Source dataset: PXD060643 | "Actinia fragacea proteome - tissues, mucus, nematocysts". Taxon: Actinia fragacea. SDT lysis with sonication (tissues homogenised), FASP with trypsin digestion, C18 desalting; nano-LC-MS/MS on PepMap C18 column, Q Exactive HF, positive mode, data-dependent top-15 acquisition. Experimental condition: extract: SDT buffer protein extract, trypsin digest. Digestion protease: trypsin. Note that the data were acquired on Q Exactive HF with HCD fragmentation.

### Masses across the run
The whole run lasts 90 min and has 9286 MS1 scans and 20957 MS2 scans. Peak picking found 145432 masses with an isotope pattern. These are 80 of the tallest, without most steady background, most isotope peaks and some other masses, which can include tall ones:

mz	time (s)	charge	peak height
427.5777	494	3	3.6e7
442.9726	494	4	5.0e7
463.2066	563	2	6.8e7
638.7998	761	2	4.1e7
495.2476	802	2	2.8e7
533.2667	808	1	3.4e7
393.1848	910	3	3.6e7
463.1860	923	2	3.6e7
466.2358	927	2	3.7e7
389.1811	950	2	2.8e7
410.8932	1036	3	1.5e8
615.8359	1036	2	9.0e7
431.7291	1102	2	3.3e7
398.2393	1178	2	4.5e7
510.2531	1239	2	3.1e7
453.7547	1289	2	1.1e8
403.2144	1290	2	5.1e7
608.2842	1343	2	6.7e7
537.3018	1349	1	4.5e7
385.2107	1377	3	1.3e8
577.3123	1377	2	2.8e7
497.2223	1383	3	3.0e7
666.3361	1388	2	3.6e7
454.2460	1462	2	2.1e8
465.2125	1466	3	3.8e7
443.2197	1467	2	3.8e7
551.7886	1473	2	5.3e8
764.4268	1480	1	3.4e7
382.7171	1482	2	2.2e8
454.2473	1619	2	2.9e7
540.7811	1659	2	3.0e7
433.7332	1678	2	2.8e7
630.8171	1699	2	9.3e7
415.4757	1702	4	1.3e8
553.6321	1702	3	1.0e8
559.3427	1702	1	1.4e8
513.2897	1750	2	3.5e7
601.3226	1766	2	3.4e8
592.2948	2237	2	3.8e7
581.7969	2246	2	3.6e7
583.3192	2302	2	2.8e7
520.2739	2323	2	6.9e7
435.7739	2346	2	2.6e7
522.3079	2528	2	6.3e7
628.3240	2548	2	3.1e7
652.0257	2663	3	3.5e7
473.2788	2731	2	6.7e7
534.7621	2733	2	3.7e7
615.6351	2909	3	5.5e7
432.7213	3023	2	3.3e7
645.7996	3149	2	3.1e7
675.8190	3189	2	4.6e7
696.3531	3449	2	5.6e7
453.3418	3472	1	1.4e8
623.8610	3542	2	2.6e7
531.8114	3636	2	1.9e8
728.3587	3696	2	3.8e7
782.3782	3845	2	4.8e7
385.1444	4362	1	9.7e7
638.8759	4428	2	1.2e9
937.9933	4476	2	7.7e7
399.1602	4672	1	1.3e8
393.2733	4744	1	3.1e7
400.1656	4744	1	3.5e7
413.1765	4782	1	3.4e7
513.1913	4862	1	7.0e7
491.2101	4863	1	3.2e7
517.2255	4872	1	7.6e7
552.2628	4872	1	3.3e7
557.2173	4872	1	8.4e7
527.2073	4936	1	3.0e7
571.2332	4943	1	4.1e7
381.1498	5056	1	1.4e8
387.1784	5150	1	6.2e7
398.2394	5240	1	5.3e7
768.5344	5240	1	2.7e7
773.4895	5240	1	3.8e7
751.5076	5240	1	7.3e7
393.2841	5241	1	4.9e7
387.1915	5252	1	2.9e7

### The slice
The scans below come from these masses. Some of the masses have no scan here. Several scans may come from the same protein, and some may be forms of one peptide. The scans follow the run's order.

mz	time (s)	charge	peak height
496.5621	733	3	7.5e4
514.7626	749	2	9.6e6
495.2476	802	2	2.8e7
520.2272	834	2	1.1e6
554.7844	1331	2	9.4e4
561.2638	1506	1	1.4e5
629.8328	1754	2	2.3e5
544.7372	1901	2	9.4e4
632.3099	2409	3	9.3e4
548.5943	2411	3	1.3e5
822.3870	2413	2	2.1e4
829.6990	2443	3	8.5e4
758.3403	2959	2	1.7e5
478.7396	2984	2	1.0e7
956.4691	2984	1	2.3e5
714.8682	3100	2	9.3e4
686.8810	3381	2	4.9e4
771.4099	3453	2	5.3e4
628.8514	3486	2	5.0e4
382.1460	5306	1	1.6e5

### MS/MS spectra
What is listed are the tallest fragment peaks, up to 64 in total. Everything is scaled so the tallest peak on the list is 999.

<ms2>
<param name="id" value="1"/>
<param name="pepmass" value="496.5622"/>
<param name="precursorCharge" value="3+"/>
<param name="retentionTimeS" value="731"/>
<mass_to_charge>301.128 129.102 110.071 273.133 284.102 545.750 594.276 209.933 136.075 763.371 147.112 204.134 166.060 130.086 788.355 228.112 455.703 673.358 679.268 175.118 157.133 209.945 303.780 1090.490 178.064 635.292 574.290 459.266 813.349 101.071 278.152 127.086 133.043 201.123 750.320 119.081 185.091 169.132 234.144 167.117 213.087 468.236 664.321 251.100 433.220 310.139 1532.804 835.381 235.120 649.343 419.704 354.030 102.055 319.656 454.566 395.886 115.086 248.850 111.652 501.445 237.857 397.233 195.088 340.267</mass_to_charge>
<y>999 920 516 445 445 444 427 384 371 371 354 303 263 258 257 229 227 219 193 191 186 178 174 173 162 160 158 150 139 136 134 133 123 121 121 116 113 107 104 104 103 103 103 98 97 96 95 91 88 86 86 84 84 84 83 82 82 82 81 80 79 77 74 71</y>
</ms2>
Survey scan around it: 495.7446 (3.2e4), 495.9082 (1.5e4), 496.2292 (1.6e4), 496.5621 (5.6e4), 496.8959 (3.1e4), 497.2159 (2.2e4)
Peak assignments: y1+ +K = 147.112, y2+ +M = 278.152, y5+ +YGH = 635.292, y6+ +D = 750.320, y9+ +PDK = 1090.490, y9++ = 545.750, y10++ +P = 594.276, b2+ +YH = 301.128, y1-H2O+ = 129.102, y1-NH3+ = 130.086, a2+ = 273.133, int. PPD = 310.139, immonium H = 110.071, immonium Y = 136.075
Matches:
1) YHPPDKDYGHMK (0.99)

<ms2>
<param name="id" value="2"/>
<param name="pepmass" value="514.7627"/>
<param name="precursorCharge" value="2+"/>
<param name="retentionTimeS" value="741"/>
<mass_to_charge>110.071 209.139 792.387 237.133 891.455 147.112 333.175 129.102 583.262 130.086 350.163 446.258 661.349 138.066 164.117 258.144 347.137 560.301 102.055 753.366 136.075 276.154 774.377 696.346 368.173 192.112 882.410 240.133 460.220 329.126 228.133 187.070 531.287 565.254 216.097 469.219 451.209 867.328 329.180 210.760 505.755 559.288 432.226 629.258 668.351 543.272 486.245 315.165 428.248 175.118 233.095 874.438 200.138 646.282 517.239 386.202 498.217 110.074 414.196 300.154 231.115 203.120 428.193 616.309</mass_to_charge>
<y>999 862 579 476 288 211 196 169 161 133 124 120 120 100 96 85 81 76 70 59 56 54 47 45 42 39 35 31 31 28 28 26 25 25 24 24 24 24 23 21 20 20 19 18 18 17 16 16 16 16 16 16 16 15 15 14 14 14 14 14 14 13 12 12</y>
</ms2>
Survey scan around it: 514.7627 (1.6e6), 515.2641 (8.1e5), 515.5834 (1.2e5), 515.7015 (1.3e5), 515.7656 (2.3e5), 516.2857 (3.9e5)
Peak assignments: y1+ +K = 147.112, y2+ +E = 276.154, y3+ +G = 333.175, y4+ +L = 446.258, y5+ +N = 560.301, y6+ +T = 661.349, y7+ +M = 792.387, y8+ +V = 891.455, b2+ +HV = 237.133, b3+ +M = 368.173, b4+ +T = 469.219, b5+ +N = 583.262, b6+ +L = 696.346, b7+ +G = 753.366, b8+ +E = 882.410, y1-H2O+ = 129.102, y1-NH3+ = 130.086, y2-H2O+ = 258.144, y3-H2O+ = 315.165, y4-H2O+ = 428.248, y5-NH3+ = 543.272, y7-H2O+ = 774.377, b3-H2O+ = 350.163, b4-H2O+ = 451.209, b5-H2O+ = 565.254, a2+ = 209.139, a6+ = 668.351, prec-H2O++ = 505.755, int. GE = 187.070, int. NL-CO = 200.138, int. VM-CO = 203.120, int. TN = 216.097, int. NL = 228.133, int. VM = 231.115, int. MT = 233.095, int. LGE = 300.154, int. MTN-H2O = 329.126, int. TNL = 329.180, int. MTN = 347.137, int. TNLG = 386.202, int. NLGE = 414.196, int. MTNL = 460.220, immonium E = 102.055, immonium H = 110.071
Matches:
1) HVMTNLGEK (0.99)

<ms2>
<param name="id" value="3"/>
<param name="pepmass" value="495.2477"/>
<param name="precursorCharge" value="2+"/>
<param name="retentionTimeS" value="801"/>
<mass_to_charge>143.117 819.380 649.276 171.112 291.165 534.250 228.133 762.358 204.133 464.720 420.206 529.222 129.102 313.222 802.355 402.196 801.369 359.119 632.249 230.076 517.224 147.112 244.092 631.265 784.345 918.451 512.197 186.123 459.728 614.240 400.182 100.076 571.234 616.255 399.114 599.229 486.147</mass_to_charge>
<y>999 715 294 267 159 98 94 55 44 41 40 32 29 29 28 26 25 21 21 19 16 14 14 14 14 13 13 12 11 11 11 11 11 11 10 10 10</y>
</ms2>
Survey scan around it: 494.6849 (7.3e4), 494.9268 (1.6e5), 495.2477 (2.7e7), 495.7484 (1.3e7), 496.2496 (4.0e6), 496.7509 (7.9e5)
Peak assignments: y1+ +K = 147.112, y2+ +G = 204.133, y8+ = 819.380, y9+ +V = 918.451, y9++ = 459.728, b2+ +AV = 171.112, b6+ = 529.222, y1-H2O+ = 129.102, y2-H2O+ = 186.123, y8-H2O+ = 801.369, y8-NH3+ = 802.355, a2+ = 143.117, int. DGG = 230.076, int. GGE = 244.092, int. EDGG = 359.119
Matches:
1) AVEDGGEKGK (0.80)

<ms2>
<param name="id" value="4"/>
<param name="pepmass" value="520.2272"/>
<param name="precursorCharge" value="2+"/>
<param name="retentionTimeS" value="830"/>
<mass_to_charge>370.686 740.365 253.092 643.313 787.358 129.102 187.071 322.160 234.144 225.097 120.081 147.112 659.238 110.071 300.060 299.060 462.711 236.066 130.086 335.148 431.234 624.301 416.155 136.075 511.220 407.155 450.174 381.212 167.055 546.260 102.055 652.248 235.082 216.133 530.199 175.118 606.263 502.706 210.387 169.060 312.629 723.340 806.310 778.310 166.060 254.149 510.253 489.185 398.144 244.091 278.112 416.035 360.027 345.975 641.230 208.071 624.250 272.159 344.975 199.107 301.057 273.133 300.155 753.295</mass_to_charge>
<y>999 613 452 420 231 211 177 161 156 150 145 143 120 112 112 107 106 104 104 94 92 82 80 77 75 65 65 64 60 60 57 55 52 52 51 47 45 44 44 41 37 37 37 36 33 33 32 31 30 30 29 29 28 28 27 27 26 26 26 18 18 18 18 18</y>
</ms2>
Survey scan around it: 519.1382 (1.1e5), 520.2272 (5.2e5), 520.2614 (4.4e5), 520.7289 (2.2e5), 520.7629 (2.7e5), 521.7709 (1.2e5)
Peak assignments: y1+ +K = 147.112, y2+ +S = 234.144, y3+ +F = 381.212, y4+ +E = 510.253, y5+ +N = 624.301, y6+ +Y = 787.358, y7++ +H = 462.711, b2+ +DH = 253.092, b3+ +Y = 416.155, b4+ +N = 530.199, b5+ +E = 659.238, b6+ +F = 806.310, y1-H2O+ = 129.102, y1-NH3+ = 130.086, y2-H2O+ = 216.133, b2-H2O+ = 235.082, b3-H2O+ = 398.144, b5-H2O+ = 641.230, a2+ = 225.097, a6+ = 778.310, prec-H2O++ = 511.220, int. YNE = 407.155, immonium E = 102.055, immonium H = 110.071, immonium F = 120.081, immonium Y = 136.075
Matches:
1) DHYNEFSK (0.99)

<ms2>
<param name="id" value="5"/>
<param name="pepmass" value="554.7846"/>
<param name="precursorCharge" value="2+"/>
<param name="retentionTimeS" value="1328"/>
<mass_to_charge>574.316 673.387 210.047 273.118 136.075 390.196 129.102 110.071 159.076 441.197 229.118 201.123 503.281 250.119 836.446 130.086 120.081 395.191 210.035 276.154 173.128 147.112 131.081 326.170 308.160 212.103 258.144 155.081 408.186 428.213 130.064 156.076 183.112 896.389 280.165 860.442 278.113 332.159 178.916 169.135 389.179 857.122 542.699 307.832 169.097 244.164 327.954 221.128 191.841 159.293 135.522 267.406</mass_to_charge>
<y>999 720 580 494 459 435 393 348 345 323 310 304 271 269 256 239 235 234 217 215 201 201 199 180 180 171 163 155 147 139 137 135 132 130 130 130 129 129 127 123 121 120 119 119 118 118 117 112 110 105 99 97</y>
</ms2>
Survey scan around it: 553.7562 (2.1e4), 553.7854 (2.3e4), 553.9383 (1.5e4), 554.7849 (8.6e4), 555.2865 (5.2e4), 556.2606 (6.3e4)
Peak assignments: y1+ +K = 147.112, y2+ +E = 276.154, y3+ +N = 390.196, y4+ +L = 503.281, y5+ +A = 574.316, y6+ +V = 673.387, y7+ +Y = 836.446, b2+ +TG = 159.076, b3+ +N = 273.118, y1-H2O+ = 129.102, y1-NH3+ = 130.086, y2-H2O+ = 258.144, a2+ = 131.081, int. NY-CO = 250.119, int. NY = 278.113, int. ALNE = 428.213, immonium Y = 136.075
Matches:
1) TGNYVALNEK (0.99)

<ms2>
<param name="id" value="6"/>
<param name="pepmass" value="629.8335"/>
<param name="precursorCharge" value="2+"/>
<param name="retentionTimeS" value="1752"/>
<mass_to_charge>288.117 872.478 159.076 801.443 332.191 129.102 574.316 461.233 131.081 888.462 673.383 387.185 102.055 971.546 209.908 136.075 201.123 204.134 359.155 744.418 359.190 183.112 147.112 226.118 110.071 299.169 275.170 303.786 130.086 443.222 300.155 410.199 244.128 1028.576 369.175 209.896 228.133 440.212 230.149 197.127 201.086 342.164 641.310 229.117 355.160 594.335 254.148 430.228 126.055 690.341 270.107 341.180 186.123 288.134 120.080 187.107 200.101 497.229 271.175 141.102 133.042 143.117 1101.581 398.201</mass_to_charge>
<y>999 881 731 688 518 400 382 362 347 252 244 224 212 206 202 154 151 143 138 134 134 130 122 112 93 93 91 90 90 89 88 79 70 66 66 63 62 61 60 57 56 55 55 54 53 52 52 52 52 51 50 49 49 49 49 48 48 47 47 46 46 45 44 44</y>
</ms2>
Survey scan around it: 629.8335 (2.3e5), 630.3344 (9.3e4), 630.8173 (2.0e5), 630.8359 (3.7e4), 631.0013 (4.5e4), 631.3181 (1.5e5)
Peak assignments: y1+ +K[Carbamidomethyl] = 204.134, y2+ +A = 275.170, y3+ +G = 332.191, y4+ +E = 461.233, y5+ +I = 574.316, y6+ +V = 673.383, y7+ +A = 744.418, y8+ +G = 801.443, y9+ +A = 872.478, y10+ +V = 971.546, b2+ +SA = 159.076, b3+ +E = 288.117, b4+ +V = 387.185, y1-H2O+ = 186.123, y1-NH3+ = 187.107, y4-H2O+ = 443.222, b3-H2O+ = 270.107, b4-H2O+ = 369.175, b5-H2O+ = 440.212, b6-H2O+ = 497.229, a2+ = 131.081, a4+ = 359.190, int. AGA = 200.101, int. AE = 201.086, int. EV-CO = 201.123, int. VAG = 228.133, int. EV = 229.117, int. VAGA = 299.169, int. AEV = 300.155, immonium E = 102.055
Matches:
1) SAEVAGAVIEGAK[Carbamidomethyl] (0.70)

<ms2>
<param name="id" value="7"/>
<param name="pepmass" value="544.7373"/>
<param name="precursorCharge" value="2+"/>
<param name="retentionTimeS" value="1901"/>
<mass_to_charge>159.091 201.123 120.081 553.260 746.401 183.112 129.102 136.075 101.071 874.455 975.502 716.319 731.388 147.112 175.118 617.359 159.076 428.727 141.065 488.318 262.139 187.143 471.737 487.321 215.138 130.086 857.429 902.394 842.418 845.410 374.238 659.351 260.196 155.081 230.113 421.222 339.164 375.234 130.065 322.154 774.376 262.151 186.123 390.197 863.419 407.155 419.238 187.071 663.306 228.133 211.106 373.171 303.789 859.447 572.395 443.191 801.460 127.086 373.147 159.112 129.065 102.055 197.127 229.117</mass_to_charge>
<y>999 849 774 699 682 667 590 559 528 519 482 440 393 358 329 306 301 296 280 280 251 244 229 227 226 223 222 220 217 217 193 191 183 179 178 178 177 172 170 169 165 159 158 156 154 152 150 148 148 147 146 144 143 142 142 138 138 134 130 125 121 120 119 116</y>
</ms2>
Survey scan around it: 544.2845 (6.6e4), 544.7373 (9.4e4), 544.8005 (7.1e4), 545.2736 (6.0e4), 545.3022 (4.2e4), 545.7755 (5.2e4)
Peak assignments: y1+ +K = 147.112, y2+ +D = 262.139, y3+ +Q = 390.197, y4+ +Y = 553.260, y5+ +Y = 716.319, y6+ +W = 902.394, b2+ +AD = 187.071, b3+ +W = 373.147, y1-H2O+ = 129.102, y1-NH3+ = 130.086, y3-NH3+ = 373.171, y6-NH3++ = 443.191, a2+ = 159.076, int. YQD = 407.155, immonium Q = 101.071, immonium Y = 136.075, immonium W = 159.091
Matches:
1) ADWYYQDK (0.99)

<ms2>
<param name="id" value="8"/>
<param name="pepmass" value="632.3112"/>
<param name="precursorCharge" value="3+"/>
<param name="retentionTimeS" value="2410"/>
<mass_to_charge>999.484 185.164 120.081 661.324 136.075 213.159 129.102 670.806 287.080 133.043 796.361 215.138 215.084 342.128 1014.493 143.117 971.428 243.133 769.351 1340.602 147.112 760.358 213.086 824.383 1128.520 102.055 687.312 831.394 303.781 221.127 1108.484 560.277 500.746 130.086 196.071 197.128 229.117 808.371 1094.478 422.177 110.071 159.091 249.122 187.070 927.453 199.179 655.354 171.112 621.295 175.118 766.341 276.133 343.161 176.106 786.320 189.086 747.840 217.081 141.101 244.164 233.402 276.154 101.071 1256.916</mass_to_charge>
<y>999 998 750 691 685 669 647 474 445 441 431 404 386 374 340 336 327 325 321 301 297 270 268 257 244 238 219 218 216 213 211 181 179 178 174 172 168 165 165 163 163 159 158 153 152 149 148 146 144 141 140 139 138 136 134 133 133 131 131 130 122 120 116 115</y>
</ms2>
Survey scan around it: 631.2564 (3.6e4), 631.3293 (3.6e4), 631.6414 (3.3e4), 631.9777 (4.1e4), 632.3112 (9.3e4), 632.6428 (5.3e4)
Peak assignments: y1+ +K = 147.112, y2+ +E = 276.154, y4+ +HF = 560.277, y6+ +GE[Methyl] = 760.358, y7+ +A = 831.394, y9+ +PA = 999.484, y10+ +E = 1128.520, y12+ +PD = 1340.602, y12++ = 670.806, b2+ +VL = 213.159, y1-H2O+ = 129.102, y1-NH3+ = 130.086, a2+ = 185.164, int. PDE = 342.128, int. LDN = 343.161, immonium E = 102.055, immonium H = 110.071, immonium F = 120.081
Matches:
1) VLLDNPDEPAAGE[Methyl]HFEK (0.85)

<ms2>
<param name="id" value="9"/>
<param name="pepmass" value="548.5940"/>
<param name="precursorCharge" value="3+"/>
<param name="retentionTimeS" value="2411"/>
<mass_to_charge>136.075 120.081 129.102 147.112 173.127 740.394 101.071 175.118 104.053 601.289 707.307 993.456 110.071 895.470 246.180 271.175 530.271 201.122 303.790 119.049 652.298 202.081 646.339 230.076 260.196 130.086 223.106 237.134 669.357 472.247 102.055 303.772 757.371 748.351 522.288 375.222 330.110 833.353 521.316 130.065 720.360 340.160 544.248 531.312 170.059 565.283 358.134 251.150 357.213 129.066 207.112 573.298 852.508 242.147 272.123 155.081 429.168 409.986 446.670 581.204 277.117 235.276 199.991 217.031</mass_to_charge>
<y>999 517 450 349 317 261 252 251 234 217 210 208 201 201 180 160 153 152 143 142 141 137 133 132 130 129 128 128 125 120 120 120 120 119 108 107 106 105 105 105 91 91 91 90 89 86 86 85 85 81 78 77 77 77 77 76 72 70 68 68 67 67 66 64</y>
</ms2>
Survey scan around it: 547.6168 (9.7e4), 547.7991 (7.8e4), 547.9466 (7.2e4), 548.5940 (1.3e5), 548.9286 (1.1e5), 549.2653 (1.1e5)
Peak assignments: y1+ +K = 147.112, y2+ +I = 260.196, y3+ +D = 375.222, y5+ +GV = 531.312, y6+ +D = 646.339, b5+ = 544.248, b6+ +Y = 707.307, y1-H2O+ = 129.102, y1-NH3+ = 130.086, y3-H2O+ = 357.213, y7-NH3+ = 757.371, b4-H2O+ = 340.160, int. GGD = 230.076, int. DGV = 272.123, immonium Q = 101.071, immonium Y = 136.075
Matches:
1) KGGDWYYQDGVDIK (0.99)

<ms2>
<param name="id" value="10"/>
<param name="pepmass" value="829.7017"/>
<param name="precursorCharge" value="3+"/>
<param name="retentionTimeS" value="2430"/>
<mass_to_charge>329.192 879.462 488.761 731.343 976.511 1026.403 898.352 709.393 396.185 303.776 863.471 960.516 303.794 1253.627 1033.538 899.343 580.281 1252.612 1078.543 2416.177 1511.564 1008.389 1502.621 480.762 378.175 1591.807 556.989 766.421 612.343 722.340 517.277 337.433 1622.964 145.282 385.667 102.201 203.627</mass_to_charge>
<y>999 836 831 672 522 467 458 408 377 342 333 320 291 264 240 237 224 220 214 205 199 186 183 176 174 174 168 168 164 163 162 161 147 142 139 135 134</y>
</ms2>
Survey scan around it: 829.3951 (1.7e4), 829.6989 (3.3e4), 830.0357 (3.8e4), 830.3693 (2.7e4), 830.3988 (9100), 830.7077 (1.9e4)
Peak assignments: y3+ +PGR = 329.192, y6+ +P[Oxidation]GL = 612.343, y7+ +P = 709.393, y8+ +G = 766.421, y9+ +P[Oxidation] = 879.462, y10+ +P = 976.511, y10++ = 488.761, y11+ +G = 1033.538, y11++ = 517.277, y15++ = 731.343, b5+ = 396.185, b11+ = 1026.403, b16+ = 1511.564, b5-H2O+ = 378.175, b11-H2O+ = 1008.389
Matches:
1) GAP[Oxidation]GPQGPC[Carbamidomethyl]GMPGNC[Carbamidomethyl]GPP[Oxidation]GPP[Oxidation]GLPGR (0.30)

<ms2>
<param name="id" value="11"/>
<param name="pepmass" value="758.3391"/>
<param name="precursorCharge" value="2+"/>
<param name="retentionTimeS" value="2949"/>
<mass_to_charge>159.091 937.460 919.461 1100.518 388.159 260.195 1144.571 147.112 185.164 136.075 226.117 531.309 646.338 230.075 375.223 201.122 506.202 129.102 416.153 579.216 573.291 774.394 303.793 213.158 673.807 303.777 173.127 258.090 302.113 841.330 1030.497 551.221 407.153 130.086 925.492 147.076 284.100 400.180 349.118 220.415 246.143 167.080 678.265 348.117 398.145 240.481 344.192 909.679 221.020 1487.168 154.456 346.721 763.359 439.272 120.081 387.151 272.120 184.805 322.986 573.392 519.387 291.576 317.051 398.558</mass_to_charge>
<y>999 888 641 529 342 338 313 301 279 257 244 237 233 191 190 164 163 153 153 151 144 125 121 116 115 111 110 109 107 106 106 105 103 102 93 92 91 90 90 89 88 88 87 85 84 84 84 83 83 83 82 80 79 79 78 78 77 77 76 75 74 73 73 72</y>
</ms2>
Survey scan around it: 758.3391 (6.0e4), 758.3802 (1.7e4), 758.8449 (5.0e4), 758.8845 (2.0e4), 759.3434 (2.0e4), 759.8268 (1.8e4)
Compared with scan 9, this peptide measures about 128.10 Da lighter. Recurring here: that scan's y1+, y2+, y3+, y5+ and y6+. Shifted by that mass: that scan's b5+ to 416.153 (b4+ here), b6+ to 579.216 (b5+ here).
Peak assignments: y1+ +K = 147.112, y2+ +I = 260.195, y3+ +D = 375.223, y5+ +GV = 531.309, y6+ +D = 646.338, y7+ +Q = 774.394, y8+ +Y = 937.460, y9+ +Y = 1100.518, b3+ +GGD = 230.075, b4+ +W = 416.153, b5+ +Y = 579.216, y1-H2O+ = 129.102, y1-NH3+ = 130.086, b4-H2O+ = 398.145, a4+ = 388.159, a5+ = 551.221, int. DGV = 272.120, int. DW = 302.113, int. DGVD = 387.151, int. QDGV = 400.180, int. YQD = 407.153, immonium Y = 136.075, immonium W = 159.091
Matches:
1) GGDWYYQDGVDIK (0.99)

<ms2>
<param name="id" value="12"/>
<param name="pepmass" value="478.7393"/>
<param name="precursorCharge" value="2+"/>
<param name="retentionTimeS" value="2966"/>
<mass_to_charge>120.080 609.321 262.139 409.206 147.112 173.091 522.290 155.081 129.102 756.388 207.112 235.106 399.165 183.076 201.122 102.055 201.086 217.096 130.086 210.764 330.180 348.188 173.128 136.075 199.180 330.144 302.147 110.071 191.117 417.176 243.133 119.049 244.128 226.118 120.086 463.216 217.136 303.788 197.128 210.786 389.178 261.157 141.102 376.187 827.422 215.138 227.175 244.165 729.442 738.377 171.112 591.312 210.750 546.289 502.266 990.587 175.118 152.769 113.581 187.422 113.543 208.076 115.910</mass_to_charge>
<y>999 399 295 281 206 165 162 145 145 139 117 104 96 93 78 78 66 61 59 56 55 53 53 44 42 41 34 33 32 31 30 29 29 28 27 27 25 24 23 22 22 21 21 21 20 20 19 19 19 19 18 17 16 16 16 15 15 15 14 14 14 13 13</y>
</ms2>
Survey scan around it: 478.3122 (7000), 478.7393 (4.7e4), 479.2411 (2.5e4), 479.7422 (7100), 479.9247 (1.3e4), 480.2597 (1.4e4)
Peak assignments: y1+ +K = 147.112, y2+ +D = 262.139, y3+ +F = 409.206, y4+ +L = 522.290, y5+ +S = 609.321, y6+ +F = 756.388, y7+ +A = 827.422, b2+ +EA = 201.086, y1-H2O+ = 129.102, y1-NH3+ = 130.086, y2-H2O+ = 244.128, y5-H2O+ = 591.312, y6-H2O+ = 738.377, b2-H2O+ = 183.076, b3-H2O+ = 330.144, b4-H2O+ = 417.176, a1+ = 102.055, a2+ = 173.091, int. SL-CO = 173.128, int. SL = 201.122, int. FS-CO = 207.112, int. FS-H2O = 217.096, int. FS = 235.106, int. LF = 261.157, int. FSL-H2O = 330.180, int. FSL = 348.188, int. LFD = 376.187, int. SLFD = 463.216, immonium F = 120.080
Matches:
1) EAFSLFDK (0.99)

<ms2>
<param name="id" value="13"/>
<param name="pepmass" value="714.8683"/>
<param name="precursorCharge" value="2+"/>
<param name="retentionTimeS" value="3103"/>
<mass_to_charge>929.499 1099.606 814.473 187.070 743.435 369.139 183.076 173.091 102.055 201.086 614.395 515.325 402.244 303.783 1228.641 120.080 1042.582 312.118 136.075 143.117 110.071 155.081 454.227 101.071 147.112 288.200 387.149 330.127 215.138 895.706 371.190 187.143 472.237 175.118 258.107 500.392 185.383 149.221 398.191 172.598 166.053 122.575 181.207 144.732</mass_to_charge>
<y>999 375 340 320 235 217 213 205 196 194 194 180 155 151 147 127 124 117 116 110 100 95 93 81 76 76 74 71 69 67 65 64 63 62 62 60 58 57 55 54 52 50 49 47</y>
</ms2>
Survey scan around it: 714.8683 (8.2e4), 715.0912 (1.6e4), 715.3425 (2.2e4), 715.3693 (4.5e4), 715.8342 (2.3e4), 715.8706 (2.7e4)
Peak assignments: y1+ +R = 175.118, y2+ +L = 288.200, y3+ +N = 402.244, y4+ +I = 515.325, y5+ +V = 614.395, y6+ +E = 743.435, y7+ +A = 814.473, y8+ +D = 929.499, y9+ +I = 1042.582, y10+ +G = 1099.606, y11+ +E = 1228.641, b2+ +EA = 201.086, b3+ +E = 330.127, b4+ +G = 387.149, b2-H2O+ = 183.076, b3-H2O+ = 312.118, b4-H2O+ = 369.139, a1+ = 102.055, a2+ = 173.091, int. EG = 187.070, int. AEG = 258.107, int. AEGI = 371.190
Matches:
1) EAEGIDAEVINLR (0.99)

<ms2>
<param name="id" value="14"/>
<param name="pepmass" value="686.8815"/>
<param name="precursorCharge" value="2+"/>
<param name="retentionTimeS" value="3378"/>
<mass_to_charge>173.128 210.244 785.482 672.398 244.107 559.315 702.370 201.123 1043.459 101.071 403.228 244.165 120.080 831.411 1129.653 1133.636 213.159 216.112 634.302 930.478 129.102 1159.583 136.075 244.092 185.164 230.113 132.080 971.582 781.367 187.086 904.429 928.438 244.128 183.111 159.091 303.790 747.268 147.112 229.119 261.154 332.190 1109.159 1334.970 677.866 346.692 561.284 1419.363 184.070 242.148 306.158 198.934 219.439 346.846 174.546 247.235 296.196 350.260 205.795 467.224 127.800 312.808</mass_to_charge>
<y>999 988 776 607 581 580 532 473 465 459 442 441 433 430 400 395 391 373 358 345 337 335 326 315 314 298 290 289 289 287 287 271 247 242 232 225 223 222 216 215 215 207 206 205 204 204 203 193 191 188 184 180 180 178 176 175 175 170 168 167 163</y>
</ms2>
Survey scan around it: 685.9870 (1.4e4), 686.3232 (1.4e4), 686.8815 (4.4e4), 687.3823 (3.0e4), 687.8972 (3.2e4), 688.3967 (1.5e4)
Peak assignments: y1+ +K = 147.112, y3+ +GG = 261.154, y4+ +A = 332.190, y5+ +A = 403.228, y7+ +GV = 559.315, y8+ +I = 672.398, y9+ +I = 785.482, y11+ +SV = 971.582, y13+ +GT = 1129.653, b2+ +GW = 244.107, y1-H2O+ = 129.102, y3-NH3+ = 244.128, a2+ = 216.112, prec-H2O++ = 677.866, int. VAA = 242.148, immonium W = 159.091
Matches:
1) GWGTSVIIGVAAGGK (0.99)
Looks chimeric with: SLQDFFSSDTPK/2 at m/z 686.32, with b2+ = 201.123, y2+ = 244.165, y6+ = 634.302, y7+ = 781.367, y8+ = 928.438, y9+ = 1043.459

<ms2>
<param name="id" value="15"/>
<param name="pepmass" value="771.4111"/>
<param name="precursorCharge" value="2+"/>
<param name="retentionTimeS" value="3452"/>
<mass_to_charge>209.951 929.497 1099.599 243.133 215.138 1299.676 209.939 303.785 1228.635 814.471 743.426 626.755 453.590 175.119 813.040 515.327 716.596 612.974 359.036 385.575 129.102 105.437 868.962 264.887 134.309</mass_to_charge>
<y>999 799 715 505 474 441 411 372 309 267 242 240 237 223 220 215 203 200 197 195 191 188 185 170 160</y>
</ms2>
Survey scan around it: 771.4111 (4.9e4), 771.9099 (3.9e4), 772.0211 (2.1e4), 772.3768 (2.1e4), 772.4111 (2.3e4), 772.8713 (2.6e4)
Compared with scan 13, this peptide measures about 113.09 Da heavier. Recurring here: that scan's y1+, y4+, y6+, y7+, y8+, y10+ and y11+.
Peak assignments: y1+ +R = 175.119, y4+ +INL = 515.327, y6+ +EV = 743.426, y7+ +A = 814.471, y8+ +D = 929.497, y10+ +GI = 1099.599, y11+ +E = 1228.635, y12+ +A = 1299.676, b2+ +LE = 243.133, a2+ = 215.138
Matches:
1) LEAEGIDAEVINLR (0.99)

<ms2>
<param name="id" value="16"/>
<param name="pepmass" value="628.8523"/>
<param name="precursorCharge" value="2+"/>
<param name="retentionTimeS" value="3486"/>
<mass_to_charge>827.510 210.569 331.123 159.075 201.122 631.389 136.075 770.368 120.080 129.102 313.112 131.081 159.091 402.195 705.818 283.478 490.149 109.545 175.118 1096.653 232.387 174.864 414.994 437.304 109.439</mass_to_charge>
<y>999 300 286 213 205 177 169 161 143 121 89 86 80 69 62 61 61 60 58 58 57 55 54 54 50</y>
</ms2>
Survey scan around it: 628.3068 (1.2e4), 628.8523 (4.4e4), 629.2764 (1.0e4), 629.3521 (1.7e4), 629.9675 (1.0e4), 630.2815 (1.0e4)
Peak assignments: y1+ +R = 175.118, y5+ = 631.389, y7+ +PV = 827.510, b2+ +SA = 159.075, b4+ +GD = 331.123, b4-H2O+ = 313.112, a2+ = 131.081, immonium F = 120.080
Matches:
1) SAGDVPVPIVFR (0.90)

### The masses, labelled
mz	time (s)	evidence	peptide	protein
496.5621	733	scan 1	YHPPDKDYGHMK	Protein phosphatase inhibitor 2-like (A0A6P8I0D8)
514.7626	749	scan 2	HVMTNLGEK	Calmodulin-like protein 12 (A0A6P8J6M5)
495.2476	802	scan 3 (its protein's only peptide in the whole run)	AVEDGGEKGK (uncertain)	Uncharacterized protein LOC116301670 (A0A6P8IIW0), if the peptide is right (rests on one peptide)
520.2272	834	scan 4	DHYNEFSK	Protein phosphatase inhibitor 2-like (A0A6P8I0D8)
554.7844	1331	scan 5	TGNYVALNEK	Uncharacterized protein LOC116289900 (A0A6P8HAR1)
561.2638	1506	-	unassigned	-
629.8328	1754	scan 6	SAEVAGAVIEGAK[Carbamidomethyl] (uncertain)	DELTA-actitoxin-Afr1b (P0DUW8), if the peptide is right
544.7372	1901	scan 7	ADWYYQDK	Uncharacterized protein LOC116288480 isoform X1 (A0A6P8H6L8)
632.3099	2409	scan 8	VLLDNPDEPAAGE[Methyl]HFEK	Vinculin (A0A6P8HPZ5)
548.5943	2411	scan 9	KGGDWYYQDGVDIK	Uncharacterized protein LOC116288480 isoform X1 (A0A6P8H6L8)
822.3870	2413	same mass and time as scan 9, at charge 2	KGGDWYYQDGVDIK	Uncharacterized protein LOC116288480 isoform X1 (A0A6P8H6L8)
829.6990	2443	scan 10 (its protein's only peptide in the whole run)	GAP[Oxidation]GPQGPC[Carbamidomethyl]GMPGNC[Carbamidomethyl]GPP[Oxidation]GPP[Oxidation]GLPGR (only a guess)	Cuticle collagen 1-like (A0A6P8I6L0), if the peptide is right (rests on one peptide)
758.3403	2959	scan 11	GGDWYYQDGVDIK	Uncharacterized protein LOC116288480 isoform X1 (A0A6P8H6L8)
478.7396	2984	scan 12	EAFSLFDK	Calmodulin-like protein 12 (A0A6P8J6M5)
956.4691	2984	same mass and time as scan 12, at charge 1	EAFSLFDK	Calmodulin-like protein 12 (A0A6P8J6M5)
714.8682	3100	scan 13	EAEGIDAEVINLR	Pyruvate dehydrogenase E1 component subunit beta (A0A6P8IP33)
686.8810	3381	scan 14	GWGTSVIIGVAAGGK	S-(hydroxymethyl)glutathione dehydrogenase (A0A6P8HDZ0)
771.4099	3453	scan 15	LEAEGIDAEVINLR	Pyruvate dehydrogenase E1 component subunit beta (A0A6P8IP33)
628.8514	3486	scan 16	SAGDVPVPIVFR	Pyruvate dehydrogenase E1 component subunit beta (A0A6P8IP33)
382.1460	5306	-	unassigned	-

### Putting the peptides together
- Scans 1 and 4: 2 peptides of Protein phosphatase inhibitor 2-like (LOC116294811, A0A6P8I0D8, Actinia tenebrosa). These scans cover residues 49-60 and 147-154 of its 187 residues.
- Scans 2 and 12: 2 peptides of Calmodulin-like protein 12 (LOC116309061, A0A6P8J6M5, Actinia tenebrosa). These scans cover residues 15-22 and 108-116 of its 447 residues.
- Scans 7, 9 and 11: 3 peptides of Uncharacterized protein LOC116288480 isoform X1 (LOC116288480, A0A6P8H6L8, Actinia tenebrosa). These scans cover residues 88-95 and 208-221 of its 366 residues.
- Scans 13, 15 and 16: 3 peptides of Pyruvate dehydrogenase E1 component subunit beta (LOC116303270, A0A6P8IP33, Actinia tenebrosa). These scans cover residues 139-150 and 261-274 of its 365 residues.